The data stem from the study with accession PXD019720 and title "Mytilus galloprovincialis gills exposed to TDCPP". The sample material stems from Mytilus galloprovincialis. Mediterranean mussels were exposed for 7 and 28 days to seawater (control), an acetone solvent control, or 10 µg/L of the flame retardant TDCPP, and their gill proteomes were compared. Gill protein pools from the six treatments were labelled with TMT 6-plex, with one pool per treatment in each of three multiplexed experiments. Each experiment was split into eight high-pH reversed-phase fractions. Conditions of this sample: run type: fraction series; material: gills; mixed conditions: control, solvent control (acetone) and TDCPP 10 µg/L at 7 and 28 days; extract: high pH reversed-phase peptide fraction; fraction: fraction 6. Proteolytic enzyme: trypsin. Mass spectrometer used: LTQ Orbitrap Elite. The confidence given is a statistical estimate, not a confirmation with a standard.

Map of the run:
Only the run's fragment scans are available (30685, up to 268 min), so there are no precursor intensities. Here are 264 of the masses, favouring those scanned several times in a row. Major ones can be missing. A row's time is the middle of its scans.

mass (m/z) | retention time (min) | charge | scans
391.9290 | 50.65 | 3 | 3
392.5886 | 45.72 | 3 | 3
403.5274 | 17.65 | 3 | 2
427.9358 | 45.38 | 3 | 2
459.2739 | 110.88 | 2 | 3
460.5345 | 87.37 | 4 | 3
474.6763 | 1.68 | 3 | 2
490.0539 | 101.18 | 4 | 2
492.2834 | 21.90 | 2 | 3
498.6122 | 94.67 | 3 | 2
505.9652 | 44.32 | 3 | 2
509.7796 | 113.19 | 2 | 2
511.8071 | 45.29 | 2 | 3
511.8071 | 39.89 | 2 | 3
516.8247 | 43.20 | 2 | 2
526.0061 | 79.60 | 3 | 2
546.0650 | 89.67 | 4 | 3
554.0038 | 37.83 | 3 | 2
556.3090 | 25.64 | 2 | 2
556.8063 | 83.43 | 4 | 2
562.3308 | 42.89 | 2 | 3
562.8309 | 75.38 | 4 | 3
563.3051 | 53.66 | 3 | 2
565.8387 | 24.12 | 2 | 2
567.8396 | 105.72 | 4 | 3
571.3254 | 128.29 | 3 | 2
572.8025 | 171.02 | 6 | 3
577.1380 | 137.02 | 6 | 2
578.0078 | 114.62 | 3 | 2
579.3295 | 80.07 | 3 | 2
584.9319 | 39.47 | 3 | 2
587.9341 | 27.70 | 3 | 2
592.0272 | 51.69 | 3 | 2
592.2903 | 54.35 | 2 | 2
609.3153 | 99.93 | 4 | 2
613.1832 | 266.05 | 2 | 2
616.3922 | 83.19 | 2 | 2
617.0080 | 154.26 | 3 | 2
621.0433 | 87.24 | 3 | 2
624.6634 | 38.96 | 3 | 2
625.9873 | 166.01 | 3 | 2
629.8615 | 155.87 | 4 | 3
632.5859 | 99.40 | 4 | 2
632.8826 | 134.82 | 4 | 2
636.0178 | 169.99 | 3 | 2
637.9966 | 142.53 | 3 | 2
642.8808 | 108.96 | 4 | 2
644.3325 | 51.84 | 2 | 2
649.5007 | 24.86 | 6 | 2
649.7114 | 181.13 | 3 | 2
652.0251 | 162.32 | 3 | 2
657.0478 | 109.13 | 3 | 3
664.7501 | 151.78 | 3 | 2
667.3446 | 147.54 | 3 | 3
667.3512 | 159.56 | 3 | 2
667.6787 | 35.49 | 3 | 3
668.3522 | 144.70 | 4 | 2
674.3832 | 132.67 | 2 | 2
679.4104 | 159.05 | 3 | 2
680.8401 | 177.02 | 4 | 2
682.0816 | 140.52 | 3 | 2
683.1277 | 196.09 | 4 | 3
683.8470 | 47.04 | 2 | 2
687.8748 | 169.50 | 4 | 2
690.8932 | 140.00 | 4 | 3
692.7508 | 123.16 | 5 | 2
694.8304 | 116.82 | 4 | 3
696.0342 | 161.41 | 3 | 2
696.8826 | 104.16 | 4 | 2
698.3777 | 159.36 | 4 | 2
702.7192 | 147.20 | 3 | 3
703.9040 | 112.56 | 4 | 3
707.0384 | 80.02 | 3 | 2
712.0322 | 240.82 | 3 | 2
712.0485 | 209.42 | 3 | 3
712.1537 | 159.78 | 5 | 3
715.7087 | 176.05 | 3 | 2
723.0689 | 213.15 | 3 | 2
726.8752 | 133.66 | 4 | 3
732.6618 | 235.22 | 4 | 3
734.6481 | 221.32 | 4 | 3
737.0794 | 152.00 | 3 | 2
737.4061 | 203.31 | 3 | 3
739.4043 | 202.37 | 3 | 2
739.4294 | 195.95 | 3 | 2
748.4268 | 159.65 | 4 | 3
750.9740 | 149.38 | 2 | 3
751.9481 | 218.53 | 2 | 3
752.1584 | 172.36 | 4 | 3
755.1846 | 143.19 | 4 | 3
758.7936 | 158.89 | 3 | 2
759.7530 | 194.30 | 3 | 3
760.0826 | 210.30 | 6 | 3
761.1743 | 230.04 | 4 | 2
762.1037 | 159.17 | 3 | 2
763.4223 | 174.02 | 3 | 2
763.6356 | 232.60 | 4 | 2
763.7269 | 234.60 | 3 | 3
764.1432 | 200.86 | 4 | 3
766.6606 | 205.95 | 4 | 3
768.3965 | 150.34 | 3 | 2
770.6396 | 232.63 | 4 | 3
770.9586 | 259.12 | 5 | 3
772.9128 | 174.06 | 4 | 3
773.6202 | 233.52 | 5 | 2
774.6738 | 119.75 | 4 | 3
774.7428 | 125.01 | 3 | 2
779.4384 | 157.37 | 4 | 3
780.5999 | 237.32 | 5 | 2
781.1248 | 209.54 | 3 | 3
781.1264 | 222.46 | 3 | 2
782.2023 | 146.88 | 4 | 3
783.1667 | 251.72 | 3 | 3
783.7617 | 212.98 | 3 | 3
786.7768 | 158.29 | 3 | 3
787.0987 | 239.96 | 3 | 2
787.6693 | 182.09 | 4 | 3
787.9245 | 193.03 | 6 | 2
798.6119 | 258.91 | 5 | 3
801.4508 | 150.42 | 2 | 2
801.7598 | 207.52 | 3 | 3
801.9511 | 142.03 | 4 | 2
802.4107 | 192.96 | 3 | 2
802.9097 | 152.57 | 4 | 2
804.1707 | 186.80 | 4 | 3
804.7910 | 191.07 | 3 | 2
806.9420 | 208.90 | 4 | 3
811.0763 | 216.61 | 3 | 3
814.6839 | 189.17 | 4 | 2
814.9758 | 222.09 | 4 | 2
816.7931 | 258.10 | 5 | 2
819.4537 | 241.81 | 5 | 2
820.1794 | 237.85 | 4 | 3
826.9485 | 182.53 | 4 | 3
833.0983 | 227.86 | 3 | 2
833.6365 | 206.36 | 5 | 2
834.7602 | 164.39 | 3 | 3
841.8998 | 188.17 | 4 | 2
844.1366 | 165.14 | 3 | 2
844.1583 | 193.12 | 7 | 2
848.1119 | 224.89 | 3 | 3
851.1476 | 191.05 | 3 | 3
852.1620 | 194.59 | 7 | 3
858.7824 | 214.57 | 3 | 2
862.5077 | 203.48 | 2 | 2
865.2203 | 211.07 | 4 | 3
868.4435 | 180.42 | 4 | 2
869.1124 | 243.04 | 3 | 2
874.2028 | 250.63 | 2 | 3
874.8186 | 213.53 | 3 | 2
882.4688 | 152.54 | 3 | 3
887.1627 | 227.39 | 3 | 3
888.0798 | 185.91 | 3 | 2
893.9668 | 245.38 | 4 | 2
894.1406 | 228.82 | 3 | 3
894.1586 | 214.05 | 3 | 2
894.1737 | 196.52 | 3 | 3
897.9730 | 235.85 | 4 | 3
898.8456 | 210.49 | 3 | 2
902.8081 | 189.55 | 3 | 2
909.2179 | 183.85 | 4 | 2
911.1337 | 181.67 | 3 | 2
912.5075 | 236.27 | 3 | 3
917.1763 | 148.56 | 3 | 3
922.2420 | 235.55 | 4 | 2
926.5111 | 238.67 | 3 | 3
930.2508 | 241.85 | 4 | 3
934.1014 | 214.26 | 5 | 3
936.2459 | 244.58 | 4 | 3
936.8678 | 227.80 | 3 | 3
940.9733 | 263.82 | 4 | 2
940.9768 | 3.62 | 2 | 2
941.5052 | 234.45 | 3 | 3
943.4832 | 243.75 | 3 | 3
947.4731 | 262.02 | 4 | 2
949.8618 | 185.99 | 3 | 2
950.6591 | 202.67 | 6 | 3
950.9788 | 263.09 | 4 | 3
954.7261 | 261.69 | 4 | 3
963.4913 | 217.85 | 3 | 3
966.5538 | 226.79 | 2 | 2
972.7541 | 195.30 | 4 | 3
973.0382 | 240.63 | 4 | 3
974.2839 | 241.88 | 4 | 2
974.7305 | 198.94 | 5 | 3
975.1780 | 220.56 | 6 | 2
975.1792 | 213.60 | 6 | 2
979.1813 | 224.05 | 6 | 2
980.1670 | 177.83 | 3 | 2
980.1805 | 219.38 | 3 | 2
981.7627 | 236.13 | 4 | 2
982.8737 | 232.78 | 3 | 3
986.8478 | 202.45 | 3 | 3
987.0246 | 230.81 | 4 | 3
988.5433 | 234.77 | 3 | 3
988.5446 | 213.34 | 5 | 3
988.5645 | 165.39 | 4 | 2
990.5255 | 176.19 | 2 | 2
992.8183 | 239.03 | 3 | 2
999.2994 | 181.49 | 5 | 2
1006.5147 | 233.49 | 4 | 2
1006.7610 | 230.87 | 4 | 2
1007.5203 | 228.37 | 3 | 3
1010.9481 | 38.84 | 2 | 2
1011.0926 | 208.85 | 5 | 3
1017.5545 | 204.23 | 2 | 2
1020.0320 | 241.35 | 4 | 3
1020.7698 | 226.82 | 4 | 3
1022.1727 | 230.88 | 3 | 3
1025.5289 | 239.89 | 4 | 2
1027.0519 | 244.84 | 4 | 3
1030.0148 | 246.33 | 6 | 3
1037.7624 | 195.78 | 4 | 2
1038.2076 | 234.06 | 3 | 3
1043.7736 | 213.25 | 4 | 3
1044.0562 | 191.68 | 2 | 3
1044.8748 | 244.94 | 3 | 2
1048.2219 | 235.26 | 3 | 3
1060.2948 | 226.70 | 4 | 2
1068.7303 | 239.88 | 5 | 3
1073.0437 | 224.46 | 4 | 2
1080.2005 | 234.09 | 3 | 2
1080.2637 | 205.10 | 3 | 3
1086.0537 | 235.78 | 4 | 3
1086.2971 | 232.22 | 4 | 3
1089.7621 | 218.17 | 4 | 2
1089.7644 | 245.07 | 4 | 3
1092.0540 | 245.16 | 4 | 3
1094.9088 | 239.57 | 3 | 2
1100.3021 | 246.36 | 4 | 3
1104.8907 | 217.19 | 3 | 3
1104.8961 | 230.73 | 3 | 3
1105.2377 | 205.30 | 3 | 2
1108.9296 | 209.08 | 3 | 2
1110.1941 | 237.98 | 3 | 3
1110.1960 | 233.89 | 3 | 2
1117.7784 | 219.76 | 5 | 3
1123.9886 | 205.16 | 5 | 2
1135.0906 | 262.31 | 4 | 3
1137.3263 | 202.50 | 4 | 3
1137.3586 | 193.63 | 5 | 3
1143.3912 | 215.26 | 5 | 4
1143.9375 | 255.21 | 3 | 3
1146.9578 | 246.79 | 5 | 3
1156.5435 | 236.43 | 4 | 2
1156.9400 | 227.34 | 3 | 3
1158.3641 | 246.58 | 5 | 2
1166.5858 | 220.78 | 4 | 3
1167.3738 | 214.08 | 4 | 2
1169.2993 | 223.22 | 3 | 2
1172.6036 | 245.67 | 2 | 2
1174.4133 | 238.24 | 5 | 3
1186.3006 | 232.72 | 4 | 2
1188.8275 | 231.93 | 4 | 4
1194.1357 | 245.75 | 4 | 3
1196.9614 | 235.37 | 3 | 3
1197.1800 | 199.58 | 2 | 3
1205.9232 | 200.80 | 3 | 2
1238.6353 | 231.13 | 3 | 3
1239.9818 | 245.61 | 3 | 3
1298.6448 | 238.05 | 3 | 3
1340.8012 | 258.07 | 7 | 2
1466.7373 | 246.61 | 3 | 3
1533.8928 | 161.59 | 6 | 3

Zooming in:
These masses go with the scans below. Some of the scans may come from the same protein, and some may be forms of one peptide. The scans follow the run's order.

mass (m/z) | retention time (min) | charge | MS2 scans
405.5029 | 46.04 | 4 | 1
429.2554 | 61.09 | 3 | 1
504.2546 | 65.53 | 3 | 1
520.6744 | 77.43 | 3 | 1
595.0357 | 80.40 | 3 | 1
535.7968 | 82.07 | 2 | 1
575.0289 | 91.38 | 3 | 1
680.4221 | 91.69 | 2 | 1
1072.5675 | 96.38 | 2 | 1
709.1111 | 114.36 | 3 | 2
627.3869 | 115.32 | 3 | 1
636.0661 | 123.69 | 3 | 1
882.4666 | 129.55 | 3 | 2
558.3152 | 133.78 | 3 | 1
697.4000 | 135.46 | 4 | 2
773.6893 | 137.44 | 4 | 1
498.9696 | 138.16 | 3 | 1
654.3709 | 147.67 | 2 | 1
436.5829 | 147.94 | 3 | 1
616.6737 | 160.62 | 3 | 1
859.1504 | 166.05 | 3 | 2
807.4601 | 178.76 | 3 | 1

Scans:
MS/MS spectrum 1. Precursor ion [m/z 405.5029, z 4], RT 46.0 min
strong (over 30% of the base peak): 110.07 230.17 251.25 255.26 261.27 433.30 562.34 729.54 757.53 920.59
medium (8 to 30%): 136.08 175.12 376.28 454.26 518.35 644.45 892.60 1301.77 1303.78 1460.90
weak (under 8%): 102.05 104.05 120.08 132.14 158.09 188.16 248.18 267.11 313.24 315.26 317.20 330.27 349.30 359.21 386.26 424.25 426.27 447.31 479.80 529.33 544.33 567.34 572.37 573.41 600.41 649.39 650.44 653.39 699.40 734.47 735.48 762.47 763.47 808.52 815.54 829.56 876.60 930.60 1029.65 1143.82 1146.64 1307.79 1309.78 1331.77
What each peak is:
ion	m/z
y1 +K[+229.1629]	376.28
y2 +G	433.30
y3 +E	562.34
y4 +H	699.40
b2 +[+229.1629]-K[+229.1629]G	644.45
b3 +I	757.53
b4 +Y	920.59
b5++ +H	529.33
y3-H2O	544.33
a3	729.54
a4	892.60
imm. E	102.05
imm. H	110.07
imm. Y	136.08
whole tag	230.17
Sequence: [+229.1629]-K[+229.1629]GIYHEGK[+229.1629] [high, 99%]
Protein: protein-glutamine gamma-glutamyltransferase (MGAL_10B019005, A0A8B6HHP6)

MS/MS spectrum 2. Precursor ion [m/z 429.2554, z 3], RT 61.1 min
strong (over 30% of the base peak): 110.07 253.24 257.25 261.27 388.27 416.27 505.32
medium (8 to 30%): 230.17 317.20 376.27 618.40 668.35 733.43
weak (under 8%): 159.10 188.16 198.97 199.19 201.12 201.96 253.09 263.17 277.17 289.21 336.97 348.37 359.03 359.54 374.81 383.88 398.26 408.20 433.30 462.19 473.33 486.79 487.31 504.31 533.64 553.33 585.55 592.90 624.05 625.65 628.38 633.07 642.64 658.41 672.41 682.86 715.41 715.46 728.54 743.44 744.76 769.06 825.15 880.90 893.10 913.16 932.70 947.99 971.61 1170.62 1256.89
What each peak is:
ion	m/z
y1 +K[+229.1629]	376.27
y2 +E	505.32
y3 +L	618.40
y4 +D	733.43
b1 +[+229.1629]-S	317.20
b2 +V	416.27
b3 +H	553.33
b3++	277.17
b4 +D	668.35
y2-H2O	487.31
y4-H2O	715.41
b2-H2O	398.26
a1	289.21
a2	388.27
internal-HD	253.09
imm. H	110.07
whole tag	230.17
Sequence: [+229.1629]-SVHDLEK[+229.1629] [high, 99%]
Protein: Myosin heavy chain (MGAL_10B062845, A0A8B6EPW8)

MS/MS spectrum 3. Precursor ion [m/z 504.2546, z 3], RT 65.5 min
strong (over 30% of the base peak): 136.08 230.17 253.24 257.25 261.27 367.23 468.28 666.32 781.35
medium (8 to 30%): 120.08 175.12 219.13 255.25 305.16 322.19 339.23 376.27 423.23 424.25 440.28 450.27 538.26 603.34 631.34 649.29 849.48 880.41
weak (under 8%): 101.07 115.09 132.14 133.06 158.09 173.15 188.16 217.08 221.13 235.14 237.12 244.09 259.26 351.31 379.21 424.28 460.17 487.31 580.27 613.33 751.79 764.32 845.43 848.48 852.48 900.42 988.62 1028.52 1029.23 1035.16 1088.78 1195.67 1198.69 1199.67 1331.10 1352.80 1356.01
What each peak is:
ion	m/z
y1 +R	175.12
y2 +F	322.19
y3 +T	423.23
y4 +D	538.26
y5 +Q	666.32
y6 +D	781.35
y7 +V	880.41
b1 +[+229.1629]-H	367.23
b2 +T	468.28
b3 +Y	631.34
y1-NH3	158.09
y2-NH3	305.16
y5-NH3	649.29
y6-NH3	764.32
b2-H2O	450.27
b3-H2O	613.33
a1	339.23
a2	440.28
a3	603.34
internal-DT	217.08
internal-DQ	244.09
internal-DQDT	460.17
imm. Q	101.07
imm. F	120.08
imm. Y	136.08
whole tag	230.17
Sequence: [+229.1629]-HTYVDQDTFR [high, 99%]
Protein: protein-glutamine gamma-glutamyltransferase (MGAL_10B019005, A0A8B6HHP6)

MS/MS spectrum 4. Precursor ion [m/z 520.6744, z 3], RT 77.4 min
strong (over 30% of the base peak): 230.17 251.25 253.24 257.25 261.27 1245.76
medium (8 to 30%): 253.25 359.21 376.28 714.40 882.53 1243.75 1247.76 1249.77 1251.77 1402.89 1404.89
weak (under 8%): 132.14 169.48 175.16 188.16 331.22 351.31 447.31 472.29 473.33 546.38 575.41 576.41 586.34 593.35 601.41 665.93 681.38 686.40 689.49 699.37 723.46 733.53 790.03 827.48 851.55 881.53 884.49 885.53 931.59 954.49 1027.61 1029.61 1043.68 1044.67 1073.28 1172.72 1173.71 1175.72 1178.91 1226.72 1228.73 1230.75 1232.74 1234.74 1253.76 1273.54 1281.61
What each peak is:
ion	m/z
y1 +K[+229.1629]	376.28
y2 +K[+229.1629]	733.53
y6++	601.41
b1 +[+229.1629]-E	359.21
b2 +I	472.29
b3 +N	586.34
b4 +Q	714.40
b5 +L	827.48
a1	331.22
a4	686.40
whole tag	230.17
Sequence: [+229.1629]-EINQLK[+229.1629]K[+229.1629] [fairly high, 90%]
Protein: Myosin heavy chain (MGAL_10B062845, A0A8B6EPW8)

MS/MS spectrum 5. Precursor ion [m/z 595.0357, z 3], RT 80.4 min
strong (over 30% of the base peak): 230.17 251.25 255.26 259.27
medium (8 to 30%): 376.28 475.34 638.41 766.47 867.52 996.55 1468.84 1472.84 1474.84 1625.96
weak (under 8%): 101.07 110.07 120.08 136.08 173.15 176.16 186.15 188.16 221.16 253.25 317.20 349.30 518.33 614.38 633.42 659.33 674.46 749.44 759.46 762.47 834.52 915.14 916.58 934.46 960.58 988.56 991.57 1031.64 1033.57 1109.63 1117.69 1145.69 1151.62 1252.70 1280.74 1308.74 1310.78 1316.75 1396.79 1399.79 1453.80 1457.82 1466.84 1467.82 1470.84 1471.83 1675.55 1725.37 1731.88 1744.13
What each peak is:
ion	m/z
y1 +K[+229.1629]	376.28
y2 +V	475.34
y3 +Y	638.41
y4 +Q	766.47
y5 +T	867.52
y6 +E	996.55
y7 +I	1109.63
b1 +[+229.1629]-S	317.20
b2 +K[+229.1629]	674.46
b4 +IE	916.58
b6 +TQ	1145.69
b7 +Y	1308.74
y4-NH3	749.44
a6	1117.69
imm. Q	101.07
imm. Y	136.08
whole tag	230.17
Sequence: [+229.1629]-SK[+229.1629]IETQYVK[+229.1629] [high, 99%]
Protein: Proline-serine-threonine phosphatase interacting protein 2 (MGAL_10B020780, A0A8B6CUU3)

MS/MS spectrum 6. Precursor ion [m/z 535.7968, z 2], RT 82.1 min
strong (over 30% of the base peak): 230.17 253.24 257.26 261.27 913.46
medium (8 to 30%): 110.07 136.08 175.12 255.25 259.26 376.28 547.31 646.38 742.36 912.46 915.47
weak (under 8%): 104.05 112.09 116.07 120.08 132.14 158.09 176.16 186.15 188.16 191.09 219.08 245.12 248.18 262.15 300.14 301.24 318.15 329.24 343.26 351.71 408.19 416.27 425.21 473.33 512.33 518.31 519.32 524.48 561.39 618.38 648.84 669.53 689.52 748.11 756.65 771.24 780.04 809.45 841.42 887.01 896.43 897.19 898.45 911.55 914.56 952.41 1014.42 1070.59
What each peak is:
ion	m/z
y1 +R	175.12
y2 +S	262.15
y3 +Y	425.21
y6 +SMV	742.36
b1 +[+229.1629]-V	329.24
b2 +S	416.27
b3 +M	547.31
b4 +V	646.38
b5 +Y	809.45
y1-NH3	158.09
y2-NH3	245.12
y3-NH3	408.19
a1	301.24
a3	519.32
a4	618.38
prec	1070.59
internal-SMV-H2O	300.14
internal-SMV	318.15
imm. M	104.05
imm. R-NH3	112.09
imm. Y	136.08
whole tag	230.17
Sequence: [+229.1629]-VSMVYSR [high, 99%]
Protein: Delta(3,5)-Delta(2,4)-dienoyl-CoA isomerase, mitochondrial (MGAL_10B055141, A0A8B6EPU1)

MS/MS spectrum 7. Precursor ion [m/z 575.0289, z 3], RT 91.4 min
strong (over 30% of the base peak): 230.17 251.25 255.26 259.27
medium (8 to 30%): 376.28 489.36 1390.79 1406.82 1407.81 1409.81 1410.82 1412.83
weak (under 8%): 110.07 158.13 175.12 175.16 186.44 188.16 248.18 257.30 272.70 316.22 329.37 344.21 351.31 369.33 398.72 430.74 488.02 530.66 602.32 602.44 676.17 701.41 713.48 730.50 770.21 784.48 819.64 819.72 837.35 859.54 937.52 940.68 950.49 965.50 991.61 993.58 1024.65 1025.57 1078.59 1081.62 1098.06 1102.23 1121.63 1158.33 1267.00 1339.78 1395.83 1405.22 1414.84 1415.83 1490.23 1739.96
What each peak is:
ion	m/z
y1 +K[+229.1629]	376.28
y2 +I	489.36
y3 +I	602.44
y4 +Q	730.50
y5 +E	859.54
b1 +[+229.1629]-N	344.21
b4 +K[+229.1629]YE	993.58
b5 +Q	1121.63
y4-NH3	713.48
a1	316.22
whole tag	230.17
Sequence: [+229.1629]-NK[+229.1629]YEQIIK[+229.1629] [fairly high, 90%]
Protein: Myosin heavy chain (MGAL_10B062845, A0A8B6EPW8)

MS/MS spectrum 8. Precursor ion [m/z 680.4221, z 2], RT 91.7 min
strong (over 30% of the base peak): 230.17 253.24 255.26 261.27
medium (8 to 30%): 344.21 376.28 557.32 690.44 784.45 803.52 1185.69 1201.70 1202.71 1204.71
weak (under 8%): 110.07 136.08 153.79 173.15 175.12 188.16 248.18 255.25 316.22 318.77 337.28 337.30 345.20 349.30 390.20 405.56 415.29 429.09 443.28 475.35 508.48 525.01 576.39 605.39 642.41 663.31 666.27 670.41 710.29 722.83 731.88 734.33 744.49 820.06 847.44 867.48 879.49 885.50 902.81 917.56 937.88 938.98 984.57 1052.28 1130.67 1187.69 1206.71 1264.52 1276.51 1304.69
What each peak is:
ion	m/z
y1 +K[+229.1629]	376.28
y2 +V	475.35
y3 +T	576.39
y4 +N	690.44
y5 +L	803.52
y6 +N	917.56
b1 +[+229.1629]-N	344.21
b2 +V	443.28
b3 +N	557.32
b4 +L	670.41
b5 +N	784.45
b6 +T	885.50
b7 +V	984.57
b6-H2O	867.48
a1	316.22
a2	415.29
a4	642.41
whole tag	230.17
Sequence: [+229.1629]-NVNLNTVK[+229.1629] [high, 99%]
Protein: Uncharacterized protein (MGAL_10B027603, A0A8B6GN94)

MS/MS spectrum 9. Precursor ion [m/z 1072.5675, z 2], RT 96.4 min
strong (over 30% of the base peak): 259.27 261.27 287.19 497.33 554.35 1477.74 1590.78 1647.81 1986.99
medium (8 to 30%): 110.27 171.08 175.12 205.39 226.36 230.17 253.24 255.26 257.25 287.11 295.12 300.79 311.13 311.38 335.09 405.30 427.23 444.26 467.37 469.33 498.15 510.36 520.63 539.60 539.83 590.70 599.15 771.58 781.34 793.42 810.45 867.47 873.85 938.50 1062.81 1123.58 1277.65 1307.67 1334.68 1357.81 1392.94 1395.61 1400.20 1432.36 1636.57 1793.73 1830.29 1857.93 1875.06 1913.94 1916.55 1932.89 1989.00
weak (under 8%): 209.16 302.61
What each peak is:
ion	m/z
y1 +R	175.12
y4 +P[+15.9949]GV	444.26
y8	810.45
y9 +G	867.47
y10 +A	938.50
y12 +GQ	1123.58
y14 +PS	1307.67
y16 +P[+15.9949]G	1477.74
y17 +P[+15.9949]	1590.78
y18 +G	1647.81
y20 +PL	1857.93
b1 +[+229.1629]-G	287.19
b3 +PL	497.33
b4 +G	554.35
b12	1277.65
b13 +G	1334.68
y4-NH3	427.23
y8-NH3	793.42
a3	469.33
internal-GP[+15.9949]	171.08
whole tag	230.17
Sequence: [+229.1629]-GPLGP[+15.9949]P[+15.9949]GPSGQAGPP[+15.9949]GVP[+15.9949]GVR [medium, 70%]
Protein: Collagen, type IX, alpha (MGAL_10B012587, A0A8B6GDL1), if the peptide is right

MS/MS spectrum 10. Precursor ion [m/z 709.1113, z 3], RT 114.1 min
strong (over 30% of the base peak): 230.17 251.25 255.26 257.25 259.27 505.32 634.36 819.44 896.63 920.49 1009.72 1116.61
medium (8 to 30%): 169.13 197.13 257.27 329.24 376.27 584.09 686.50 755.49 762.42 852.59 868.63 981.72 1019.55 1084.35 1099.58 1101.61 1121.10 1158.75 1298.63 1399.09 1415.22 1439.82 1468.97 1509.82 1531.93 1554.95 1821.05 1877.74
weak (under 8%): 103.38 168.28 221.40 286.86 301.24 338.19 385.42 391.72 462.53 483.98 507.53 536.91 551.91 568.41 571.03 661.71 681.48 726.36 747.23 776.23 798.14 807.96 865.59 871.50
What each peak is:
ion	m/z
y1 +K[+229.1629]	376.27
y2 +E	505.32
y3 +E	634.36
y4 +Q	762.42
y5 +G	819.44
y6 +T	920.49
y7 +V	1019.55
y8 +P	1116.61
b1 +[+229.1629]-V	329.24
b2 +K[+229.1629]	686.50
b4 +PL	896.63
b5 +L	1009.72
y8-NH3	1099.58
a1	301.24
a4	868.63
a5	981.72
internal-PV-CO	169.13
internal-PV	197.13
internal-K[+229.1629]PLL	681.48
whole tag	230.17
Sequence: [+229.1629]-VK[+229.1629]PLLPVTGQEEK[+229.1629] [high, 99%]
Protein: Myosin heavy chain (MGAL_10B062845, A0A8B6EPW8)

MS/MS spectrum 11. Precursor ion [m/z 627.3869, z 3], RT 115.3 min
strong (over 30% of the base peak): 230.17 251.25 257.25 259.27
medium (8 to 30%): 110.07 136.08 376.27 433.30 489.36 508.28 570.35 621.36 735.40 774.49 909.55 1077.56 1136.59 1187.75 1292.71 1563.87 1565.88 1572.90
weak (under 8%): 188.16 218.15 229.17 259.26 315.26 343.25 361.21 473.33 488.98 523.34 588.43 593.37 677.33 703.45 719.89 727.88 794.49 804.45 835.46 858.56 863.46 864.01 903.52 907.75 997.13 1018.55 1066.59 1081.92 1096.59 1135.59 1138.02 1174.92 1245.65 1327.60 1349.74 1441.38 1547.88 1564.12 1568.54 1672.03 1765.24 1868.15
What each peak is:
ion	m/z
y1 +K[+229.1629]	376.27
y2 +L	489.36
y3 +V	588.43
y4 +D	703.45
y5 +A	774.49
y6 +E	903.52
y7 +Y	1066.59
b1 +[+229.1629]-L	343.25
b7	1292.71
a1	315.26
imm. Y	136.08
whole tag	230.17
Sequence: [+229.1629]-LK[+229.1629]NYEADVLK[+229.1629] [fairly high, 90%]
Protein: Myosin heavy chain (MGAL_10B062845, A0A8B6EPW8)

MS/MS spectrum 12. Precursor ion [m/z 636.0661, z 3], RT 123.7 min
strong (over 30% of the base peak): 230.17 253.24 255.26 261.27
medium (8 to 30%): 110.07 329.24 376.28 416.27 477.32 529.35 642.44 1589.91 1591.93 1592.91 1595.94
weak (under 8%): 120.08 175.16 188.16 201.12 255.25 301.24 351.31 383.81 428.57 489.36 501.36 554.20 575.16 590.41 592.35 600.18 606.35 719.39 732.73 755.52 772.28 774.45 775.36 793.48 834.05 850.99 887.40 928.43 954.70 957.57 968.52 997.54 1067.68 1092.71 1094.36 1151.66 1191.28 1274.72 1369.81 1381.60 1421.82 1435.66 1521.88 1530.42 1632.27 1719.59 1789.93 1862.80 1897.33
What each peak is:
ion	m/z
y1 +K[+229.1629]	376.28
y2 +T	477.32
y3 +D	592.35
y6 +SDK[+229.1629]	1151.66
b1 +[+229.1629]-V	329.24
b2 +S	416.27
b3 +L	529.35
b4 +I	642.44
b5 +L	755.52
b7 +SD	957.57
a1	301.24
a3	501.36
whole tag	230.17
Sequence: [+229.1629]-VSLILSDK[+229.1629]DTK[+229.1629] [high, 99%]
Protein: protein-glutamine gamma-glutamyltransferase (MGAL_10B019005, A0A8B6HHP6)

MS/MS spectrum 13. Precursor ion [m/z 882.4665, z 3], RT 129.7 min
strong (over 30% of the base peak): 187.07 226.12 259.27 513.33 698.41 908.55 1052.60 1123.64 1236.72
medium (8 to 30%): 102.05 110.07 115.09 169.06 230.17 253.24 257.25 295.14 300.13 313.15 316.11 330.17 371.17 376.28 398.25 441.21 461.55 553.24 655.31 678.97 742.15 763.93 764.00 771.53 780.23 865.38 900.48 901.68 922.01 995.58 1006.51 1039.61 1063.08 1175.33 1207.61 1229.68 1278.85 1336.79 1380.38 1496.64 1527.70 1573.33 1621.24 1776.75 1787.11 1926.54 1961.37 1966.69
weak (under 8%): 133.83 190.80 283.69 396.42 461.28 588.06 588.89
What each peak is:
ion	m/z
y1 +K[+229.1629]	376.28
y2 +H	513.33
y4 +GQ	698.41
y6 +PL	908.55
y7 +S	995.58
y8 +G	1052.60
y9 +A	1123.64
y10 +I	1236.72
b2 +[+42.0106]-SG	187.07
b3 +E	316.11
b2-H2O	169.06
a1	102.05
internal-PQ	226.12
internal-PQS-H2O	295.14
internal-ANN	300.13
internal-PQS	313.15
internal-PQSQ	441.21
imm. H	110.07
whole tag	230.17
Sequence: [+42.0106]-SGELPQSQAANNAVIAGSPLGQHK[+229.1629] [fairly high, 90%]
Protein: CSD domain-containing protein (MGAL_10B093451, A0A8B6EPF3)

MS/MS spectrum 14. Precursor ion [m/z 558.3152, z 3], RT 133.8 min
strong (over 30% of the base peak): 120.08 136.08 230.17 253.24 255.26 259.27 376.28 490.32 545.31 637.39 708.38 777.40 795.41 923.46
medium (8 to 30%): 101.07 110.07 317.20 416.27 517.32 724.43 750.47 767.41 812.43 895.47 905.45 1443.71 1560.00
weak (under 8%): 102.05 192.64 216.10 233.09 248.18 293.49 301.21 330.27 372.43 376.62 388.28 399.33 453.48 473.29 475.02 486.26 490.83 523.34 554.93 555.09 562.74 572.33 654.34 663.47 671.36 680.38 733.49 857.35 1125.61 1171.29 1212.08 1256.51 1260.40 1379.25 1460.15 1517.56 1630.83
What each peak is:
ion	m/z
y1 +K[+229.1629]	376.28
y2 +N	490.32
y3 +F	637.39
y4 +I	750.47
b1 +[+229.1629]-S	317.20
b2 +V	416.27
b3 +E	545.31
b4 +Y	708.38
b5 +S	795.41
b6 +Q	923.46
y2-NH3	473.29
b5-H2O	777.40
b6-H2O	905.45
a2	388.28
a3	517.32
a4	680.38
a5	767.41
a6	895.47
internal-SQ	216.10
imm. Q	101.07
imm. E	102.05
imm. F	120.08
imm. Y	136.08
whole tag	230.17
Sequence: [+229.1629]-SVEYSQIFNK[+229.1629] [high, 99%]
Protein: AP-1 complex subunit gamma (MGAL_10B047065, A0A8B6BJ79)

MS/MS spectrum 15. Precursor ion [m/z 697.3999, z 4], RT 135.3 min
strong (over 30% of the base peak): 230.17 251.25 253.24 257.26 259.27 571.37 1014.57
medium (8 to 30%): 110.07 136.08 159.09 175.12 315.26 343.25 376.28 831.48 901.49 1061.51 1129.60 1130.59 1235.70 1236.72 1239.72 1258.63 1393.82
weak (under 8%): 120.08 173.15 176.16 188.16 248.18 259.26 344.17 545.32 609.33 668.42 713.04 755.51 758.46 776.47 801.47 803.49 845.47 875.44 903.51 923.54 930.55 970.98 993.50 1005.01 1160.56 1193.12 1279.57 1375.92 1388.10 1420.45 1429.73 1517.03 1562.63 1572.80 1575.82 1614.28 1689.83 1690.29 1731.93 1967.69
What each peak is:
ion	m/z
y1 +R	175.12
y4 +IAW	545.32
y8	901.49
y9 +L	1014.57
y10 +D	1129.60
y11 +E	1258.63
b1 +[+229.1629]-L	343.25
y2-NH3	344.17
a1	315.26
imm. W	159.09
whole tag	230.17
Sequence: [+229.1629]-LNK[+229.1629]QDNK[+229.1629]EDLGGLEIAWR [fairly high, 90%]
Protein: Proline-serine-threonine phosphatase interacting protein 2 (MGAL_10B020780, A0A8B6CUU3)

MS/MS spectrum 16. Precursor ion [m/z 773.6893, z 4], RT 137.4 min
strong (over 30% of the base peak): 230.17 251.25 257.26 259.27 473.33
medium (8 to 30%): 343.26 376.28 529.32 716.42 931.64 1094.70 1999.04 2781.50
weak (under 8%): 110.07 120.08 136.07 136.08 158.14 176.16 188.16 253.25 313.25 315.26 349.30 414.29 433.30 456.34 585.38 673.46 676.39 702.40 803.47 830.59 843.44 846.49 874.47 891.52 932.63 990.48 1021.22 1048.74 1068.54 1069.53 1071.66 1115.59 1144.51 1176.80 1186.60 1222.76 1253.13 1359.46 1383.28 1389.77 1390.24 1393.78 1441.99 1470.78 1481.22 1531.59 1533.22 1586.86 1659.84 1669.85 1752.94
What each peak is:
ion	m/z
y1 +K[+229.1629]	376.28
y2 +P	473.33
y3 +K[+229.1629]	830.59
y4 +T	931.64
y5 +Y	1094.70
y6 +Q	1222.76
b1 +[+229.1629]-I	343.26
b2 +A	414.29
b3 +D	529.32
b14++	843.44
y10-NH3++	803.47
b8-NH3	1068.54
a1	315.26
imm. Y	136.08
whole tag	230.17
Sequence: [+229.1629]-IADNNRN[+0.9840]GLLSASELAQYTK[+229.1629]PK[+229.1629] [medium, 65%]; else [+229.1629]-IADNN[+0.9840]RNGLLSASELAQYTK[+229.1629]PK[+229.1629] [very low, 15%]; else [+229.1629]-IADN[+0.9840]NRNGLLSASELAQYTK[+229.1629]PK[+229.1629] [very low, 10%]
Protein: EF-hand domain-containing protein (MGAL_10B070001, A0A8B6H0P3)

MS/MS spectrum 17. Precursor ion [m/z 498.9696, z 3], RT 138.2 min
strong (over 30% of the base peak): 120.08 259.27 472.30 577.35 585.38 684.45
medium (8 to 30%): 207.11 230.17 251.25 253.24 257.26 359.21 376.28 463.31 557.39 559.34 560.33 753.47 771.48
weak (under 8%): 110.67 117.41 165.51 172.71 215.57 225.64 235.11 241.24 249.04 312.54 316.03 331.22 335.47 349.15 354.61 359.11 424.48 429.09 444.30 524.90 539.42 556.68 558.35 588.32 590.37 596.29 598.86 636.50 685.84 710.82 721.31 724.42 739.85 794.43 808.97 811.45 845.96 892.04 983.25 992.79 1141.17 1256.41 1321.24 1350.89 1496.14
What each peak is:
ion	m/z
y1 +K[+229.1629]	376.28
y2 +S	463.31
y3 +N	577.35
y4 +F	724.42
y5 +S	811.45
b1 +[+229.1629]-E	359.21
b2 +L	472.30
b3 +I	585.38
b4 +V	684.45
b5 +S	771.48
y3-H2O	559.34
y3-NH3	560.33
y5-NH3	794.43
b5-H2O	753.47
a1	331.22
a2	444.30
a3	557.39
internal-SF-CO	207.11
internal-SF	235.11
internal-SFN	349.15
imm. F	120.08
whole tag	230.17
Sequence: [+229.1629]-ELIVSFNSK[+229.1629] [high, 99%]
Protein: protein-glutamine gamma-glutamyltransferase (MGAL_10B019005, A0A8B6HHP6)

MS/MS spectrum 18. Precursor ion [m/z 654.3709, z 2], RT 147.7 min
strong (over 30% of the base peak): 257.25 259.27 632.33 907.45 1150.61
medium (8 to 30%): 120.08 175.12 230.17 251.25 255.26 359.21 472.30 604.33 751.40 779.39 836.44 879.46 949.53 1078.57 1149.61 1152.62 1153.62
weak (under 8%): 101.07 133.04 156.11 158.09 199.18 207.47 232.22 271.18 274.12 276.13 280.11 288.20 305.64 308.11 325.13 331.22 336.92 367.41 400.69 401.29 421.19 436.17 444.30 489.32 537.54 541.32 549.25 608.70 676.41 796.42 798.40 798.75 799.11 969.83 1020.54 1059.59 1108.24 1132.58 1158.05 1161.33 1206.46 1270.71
What each peak is:
ion	m/z
y1 +R	175.12
y2 +L	288.20
y3 +I	401.29
y5 +FQ	676.41
y6 +C[+57.0215]	836.44
y7 +L	949.53
b1 +[+229.1629]-E	359.21
b2 +L	472.30
b3 +C[+57.0215]	632.33
b4 +F	779.39
b5 +Q	907.45
b6 +I	1020.54
y1-NH3	158.09
y2-NH3	271.18
a1	331.22
a2	444.30
a3	604.33
a4	751.40
a5	879.46
internal-LC[+57.0215]F	421.19
internal-C[+57.0215]FQ	436.17
internal-LC[+57.0215]FQ	549.25
imm. Q	101.07
imm. F	120.08
imm. C(cam)	133.04
whole tag	230.17
Sequence: [+229.1629]-ELC[+57.0215]FQILR [high, 99%]
Protein: Collagen, type IX, alpha (MGAL_10B012587, A0A8B6GDL1)

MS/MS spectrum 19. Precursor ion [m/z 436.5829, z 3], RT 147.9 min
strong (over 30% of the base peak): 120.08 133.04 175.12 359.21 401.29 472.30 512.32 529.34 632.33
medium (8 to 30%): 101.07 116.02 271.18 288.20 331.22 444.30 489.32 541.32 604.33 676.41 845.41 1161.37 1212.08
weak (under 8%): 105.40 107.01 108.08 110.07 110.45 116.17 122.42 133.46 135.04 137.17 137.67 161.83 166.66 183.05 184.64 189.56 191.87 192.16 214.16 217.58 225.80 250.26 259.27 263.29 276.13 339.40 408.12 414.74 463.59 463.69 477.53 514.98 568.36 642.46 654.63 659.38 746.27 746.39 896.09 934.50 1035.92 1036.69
The same neutral mass as scan 18, at another charge and at about the same time. The peaks in common include that scan's b1, b2, b3, y1, y2, y3 and y5.
What each peak is:
ion	m/z
y1 +R	175.12
y2 +L	288.20
y3 +I	401.29
y4 +Q	529.34
y5 +F	676.41
b1 +[+229.1629]-E	359.21
b2 +L	472.30
b3 +C[+57.0215]	632.33
y2-NH3	271.18
y4-NH3	512.32
y5-NH3	659.38
a1	331.22
a2	444.30
a3	604.33
internal-FQ	276.13
imm. Q	101.07
imm. F	120.08
imm. C(cam)	133.04
Sequence: [+229.1629]-ELC[+57.0215]FQILR [high, 99%]
Protein: Collagen, type IX, alpha (MGAL_10B012587, A0A8B6GDL1)

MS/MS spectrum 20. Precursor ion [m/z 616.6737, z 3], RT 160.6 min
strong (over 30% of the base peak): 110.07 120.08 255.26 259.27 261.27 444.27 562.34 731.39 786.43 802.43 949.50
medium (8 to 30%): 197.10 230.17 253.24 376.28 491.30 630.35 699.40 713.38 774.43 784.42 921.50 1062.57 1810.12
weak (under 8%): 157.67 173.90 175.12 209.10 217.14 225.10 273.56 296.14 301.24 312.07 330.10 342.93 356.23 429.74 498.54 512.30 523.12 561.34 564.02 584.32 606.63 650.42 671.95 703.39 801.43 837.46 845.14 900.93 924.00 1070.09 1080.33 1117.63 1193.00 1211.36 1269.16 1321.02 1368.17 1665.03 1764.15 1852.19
What each peak is:
ion	m/z
y1 +K[+229.1629]	376.28
y2 +D	491.30
y3 +A	562.34
y4 +H	699.40
y5 +S	786.43
y8 +AFI	1117.63
b2 +[+229.1629]-VD	444.27
b3 +W	630.35
b4 +T	731.39
b5 +A	802.43
b6 +F	949.50
b7 +I	1062.57
b4-H2O	713.38
b5-H2O	784.42
a1	301.24
a4	703.39
a5	774.43
a6	921.50
internal-SH-CO	197.10
internal-HA	209.10
internal-SH	225.10
internal-SHA	296.14
imm. H	110.07
imm. F	120.08
whole tag	230.17
Sequence: [+229.1629]-VDWTAFISHADK[+229.1629] [high, 99%]
Protein: Collagen, type IX, alpha (MGAL_10B012587, A0A8B6GDL1)

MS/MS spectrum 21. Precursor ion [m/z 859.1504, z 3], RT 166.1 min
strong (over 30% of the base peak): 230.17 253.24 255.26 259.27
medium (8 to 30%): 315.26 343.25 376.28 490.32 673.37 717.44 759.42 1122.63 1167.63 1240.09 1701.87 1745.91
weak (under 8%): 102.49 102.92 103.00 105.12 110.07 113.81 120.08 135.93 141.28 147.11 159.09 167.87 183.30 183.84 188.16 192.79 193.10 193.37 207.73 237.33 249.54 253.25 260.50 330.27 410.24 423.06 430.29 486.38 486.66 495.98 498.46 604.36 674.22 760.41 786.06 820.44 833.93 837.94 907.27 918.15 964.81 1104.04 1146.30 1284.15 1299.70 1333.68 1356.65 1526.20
What each peak is:
ion	m/z
y1 +K[+229.1629]	376.28
y2 +N	490.32
y3 +N	604.36
y4 +L	717.44
y7 +EYI	1122.63
b1 +[+229.1629]-L	343.25
b2 +S	430.29
b4 +QD	673.37
b5 +F	820.44
b10	1745.91
a1	315.26
imm. F	120.08
whole tag	230.17
Sequence: [+229.1629]-LSQDFFK[+229.1629]EEYILNNK[+229.1629] [high, 99%]
Protein: 3-hydroxyisobutyryl-CoA hydrolase, mitochondrial (MGAL_10B003007, A0A8B6DLS0)

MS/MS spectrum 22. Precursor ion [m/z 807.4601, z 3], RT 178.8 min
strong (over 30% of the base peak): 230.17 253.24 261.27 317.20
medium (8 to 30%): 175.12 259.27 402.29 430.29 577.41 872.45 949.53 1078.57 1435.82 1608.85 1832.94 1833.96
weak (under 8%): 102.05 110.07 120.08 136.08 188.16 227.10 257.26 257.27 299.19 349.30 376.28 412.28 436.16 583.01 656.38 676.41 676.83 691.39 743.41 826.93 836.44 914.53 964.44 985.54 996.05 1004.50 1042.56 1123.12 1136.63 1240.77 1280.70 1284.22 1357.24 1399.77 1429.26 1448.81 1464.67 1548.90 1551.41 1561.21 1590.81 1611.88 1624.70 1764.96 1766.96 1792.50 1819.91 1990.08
What each peak is: none made
Sequence: no reliable match

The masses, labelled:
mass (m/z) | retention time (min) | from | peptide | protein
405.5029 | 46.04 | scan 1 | [+229.1629]-K[+229.1629]GIYHEGK[+229.1629] | protein-glutamine gamma-glutamyltransferase (A0A8B6HHP6)
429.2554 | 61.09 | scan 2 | [+229.1629]-SVHDLEK[+229.1629] | Myosin heavy chain (A0A8B6EPW8)
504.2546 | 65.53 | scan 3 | [+229.1629]-HTYVDQDTFR | protein-glutamine gamma-glutamyltransferase (A0A8B6HHP6)
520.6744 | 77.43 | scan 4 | [+229.1629]-EINQLK[+229.1629]K[+229.1629] | Myosin heavy chain (A0A8B6EPW8)
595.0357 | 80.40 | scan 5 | [+229.1629]-SK[+229.1629]IETQYVK[+229.1629] | Proline-serine-threonine phosphatase interacting protein 2 (A0A8B6CUU3)
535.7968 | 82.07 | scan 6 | [+229.1629]-VSMVYSR | Delta(3,5)-Delta(2,4)-dienoyl-CoA isomerase, mitochondrial (A0A8B6EPU1)
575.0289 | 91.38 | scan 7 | [+229.1629]-NK[+229.1629]YEQIIK[+229.1629] | Myosin heavy chain (A0A8B6EPW8)
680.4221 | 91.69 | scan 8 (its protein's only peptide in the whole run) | [+229.1629]-NVNLNTVK[+229.1629] | Uncharacterized protein (A0A8B6GN94) (rests on one peptide)
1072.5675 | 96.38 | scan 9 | [+229.1629]-GPLGP[+15.9949]P[+15.9949]GPSGQAGPP[+15.9949]GVP[+15.9949]GVR (uncertain) | Collagen, type IX, alpha (A0A8B6GDL1), if the peptide is right
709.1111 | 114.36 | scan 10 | [+229.1629]-VK[+229.1629]PLLPVTGQEEK[+229.1629] | Myosin heavy chain (A0A8B6EPW8)
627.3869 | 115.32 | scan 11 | [+229.1629]-LK[+229.1629]NYEADVLK[+229.1629] | Myosin heavy chain (A0A8B6EPW8)
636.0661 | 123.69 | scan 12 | [+229.1629]-VSLILSDK[+229.1629]DTK[+229.1629] | protein-glutamine gamma-glutamyltransferase (A0A8B6HHP6)
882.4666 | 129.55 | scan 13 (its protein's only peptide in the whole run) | [+42.0106]-SGELPQSQAANNAVIAGSPLGQHK[+229.1629] | CSD domain-containing protein (A0A8B6EPF3) (rests on one peptide)
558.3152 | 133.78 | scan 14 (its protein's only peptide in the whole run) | [+229.1629]-SVEYSQIFNK[+229.1629] | AP-1 complex subunit gamma (A0A8B6BJ79) (rests on one peptide)
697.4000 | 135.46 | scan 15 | [+229.1629]-LNK[+229.1629]QDNK[+229.1629]EDLGGLEIAWR | Proline-serine-threonine phosphatase interacting protein 2 (A0A8B6CUU3)
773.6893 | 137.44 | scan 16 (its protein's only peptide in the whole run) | [+229.1629]-IADNNRN[+0.9840]GLLSASELAQYTK[+229.1629]PK[+229.1629] (uncertain) | EF-hand domain-containing protein (A0A8B6H0P3) (rests on one peptide)
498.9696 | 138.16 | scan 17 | [+229.1629]-ELIVSFNSK[+229.1629] | protein-glutamine gamma-glutamyltransferase (A0A8B6HHP6)
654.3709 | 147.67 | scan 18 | [+229.1629]-ELC[+57.0215]FQILR | Collagen, type IX, alpha (A0A8B6GDL1)
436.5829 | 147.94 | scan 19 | [+229.1629]-ELC[+57.0215]FQILR | Collagen, type IX, alpha (A0A8B6GDL1)
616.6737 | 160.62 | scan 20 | [+229.1629]-VDWTAFISHADK[+229.1629] | Collagen, type IX, alpha (A0A8B6GDL1)
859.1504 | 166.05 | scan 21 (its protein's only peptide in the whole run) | [+229.1629]-LSQDFFK[+229.1629]EEYILNNK[+229.1629] | 3-hydroxyisobutyryl-CoA hydrolase, mitochondrial (A0A8B6DLS0) (rests on one peptide)
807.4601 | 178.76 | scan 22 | unknown | -

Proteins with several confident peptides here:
- Scans 1, 3, 12 and 17: 4 peptides of protein-glutamine gamma-glutamyltransferase (MGAL_10B019005, A0A8B6HHP6). These scans cover residues 145-155, 546-553, 658-667 and 745-753 of its 768 residues.
- Scans 2, 4, 7, 10 and 11: 5 peptides of Myosin heavy chain (MGAL_10B062845, A0A8B6EPW8). These scans cover residues 366-378, 555-562, 1051-1057, 1207-1216 and 1445-1451 of its 1489 residues.
- Scans 5 and 15: 2 peptides of Proline-serine-threonine phosphatase interacting protein 2 (MGAL_10B020780, A0A8B6CUU3). These scans cover residues 48-56 and 61-78 of its 335 residues.
- Scans 18, 19 and 20: 2 peptides of Collagen, type IX, alpha (MGAL_10B012587, A0A8B6GDL1). These scans cover residues 741-752 and 834-841 of its 1000 residues. Scan 9 may belong here too.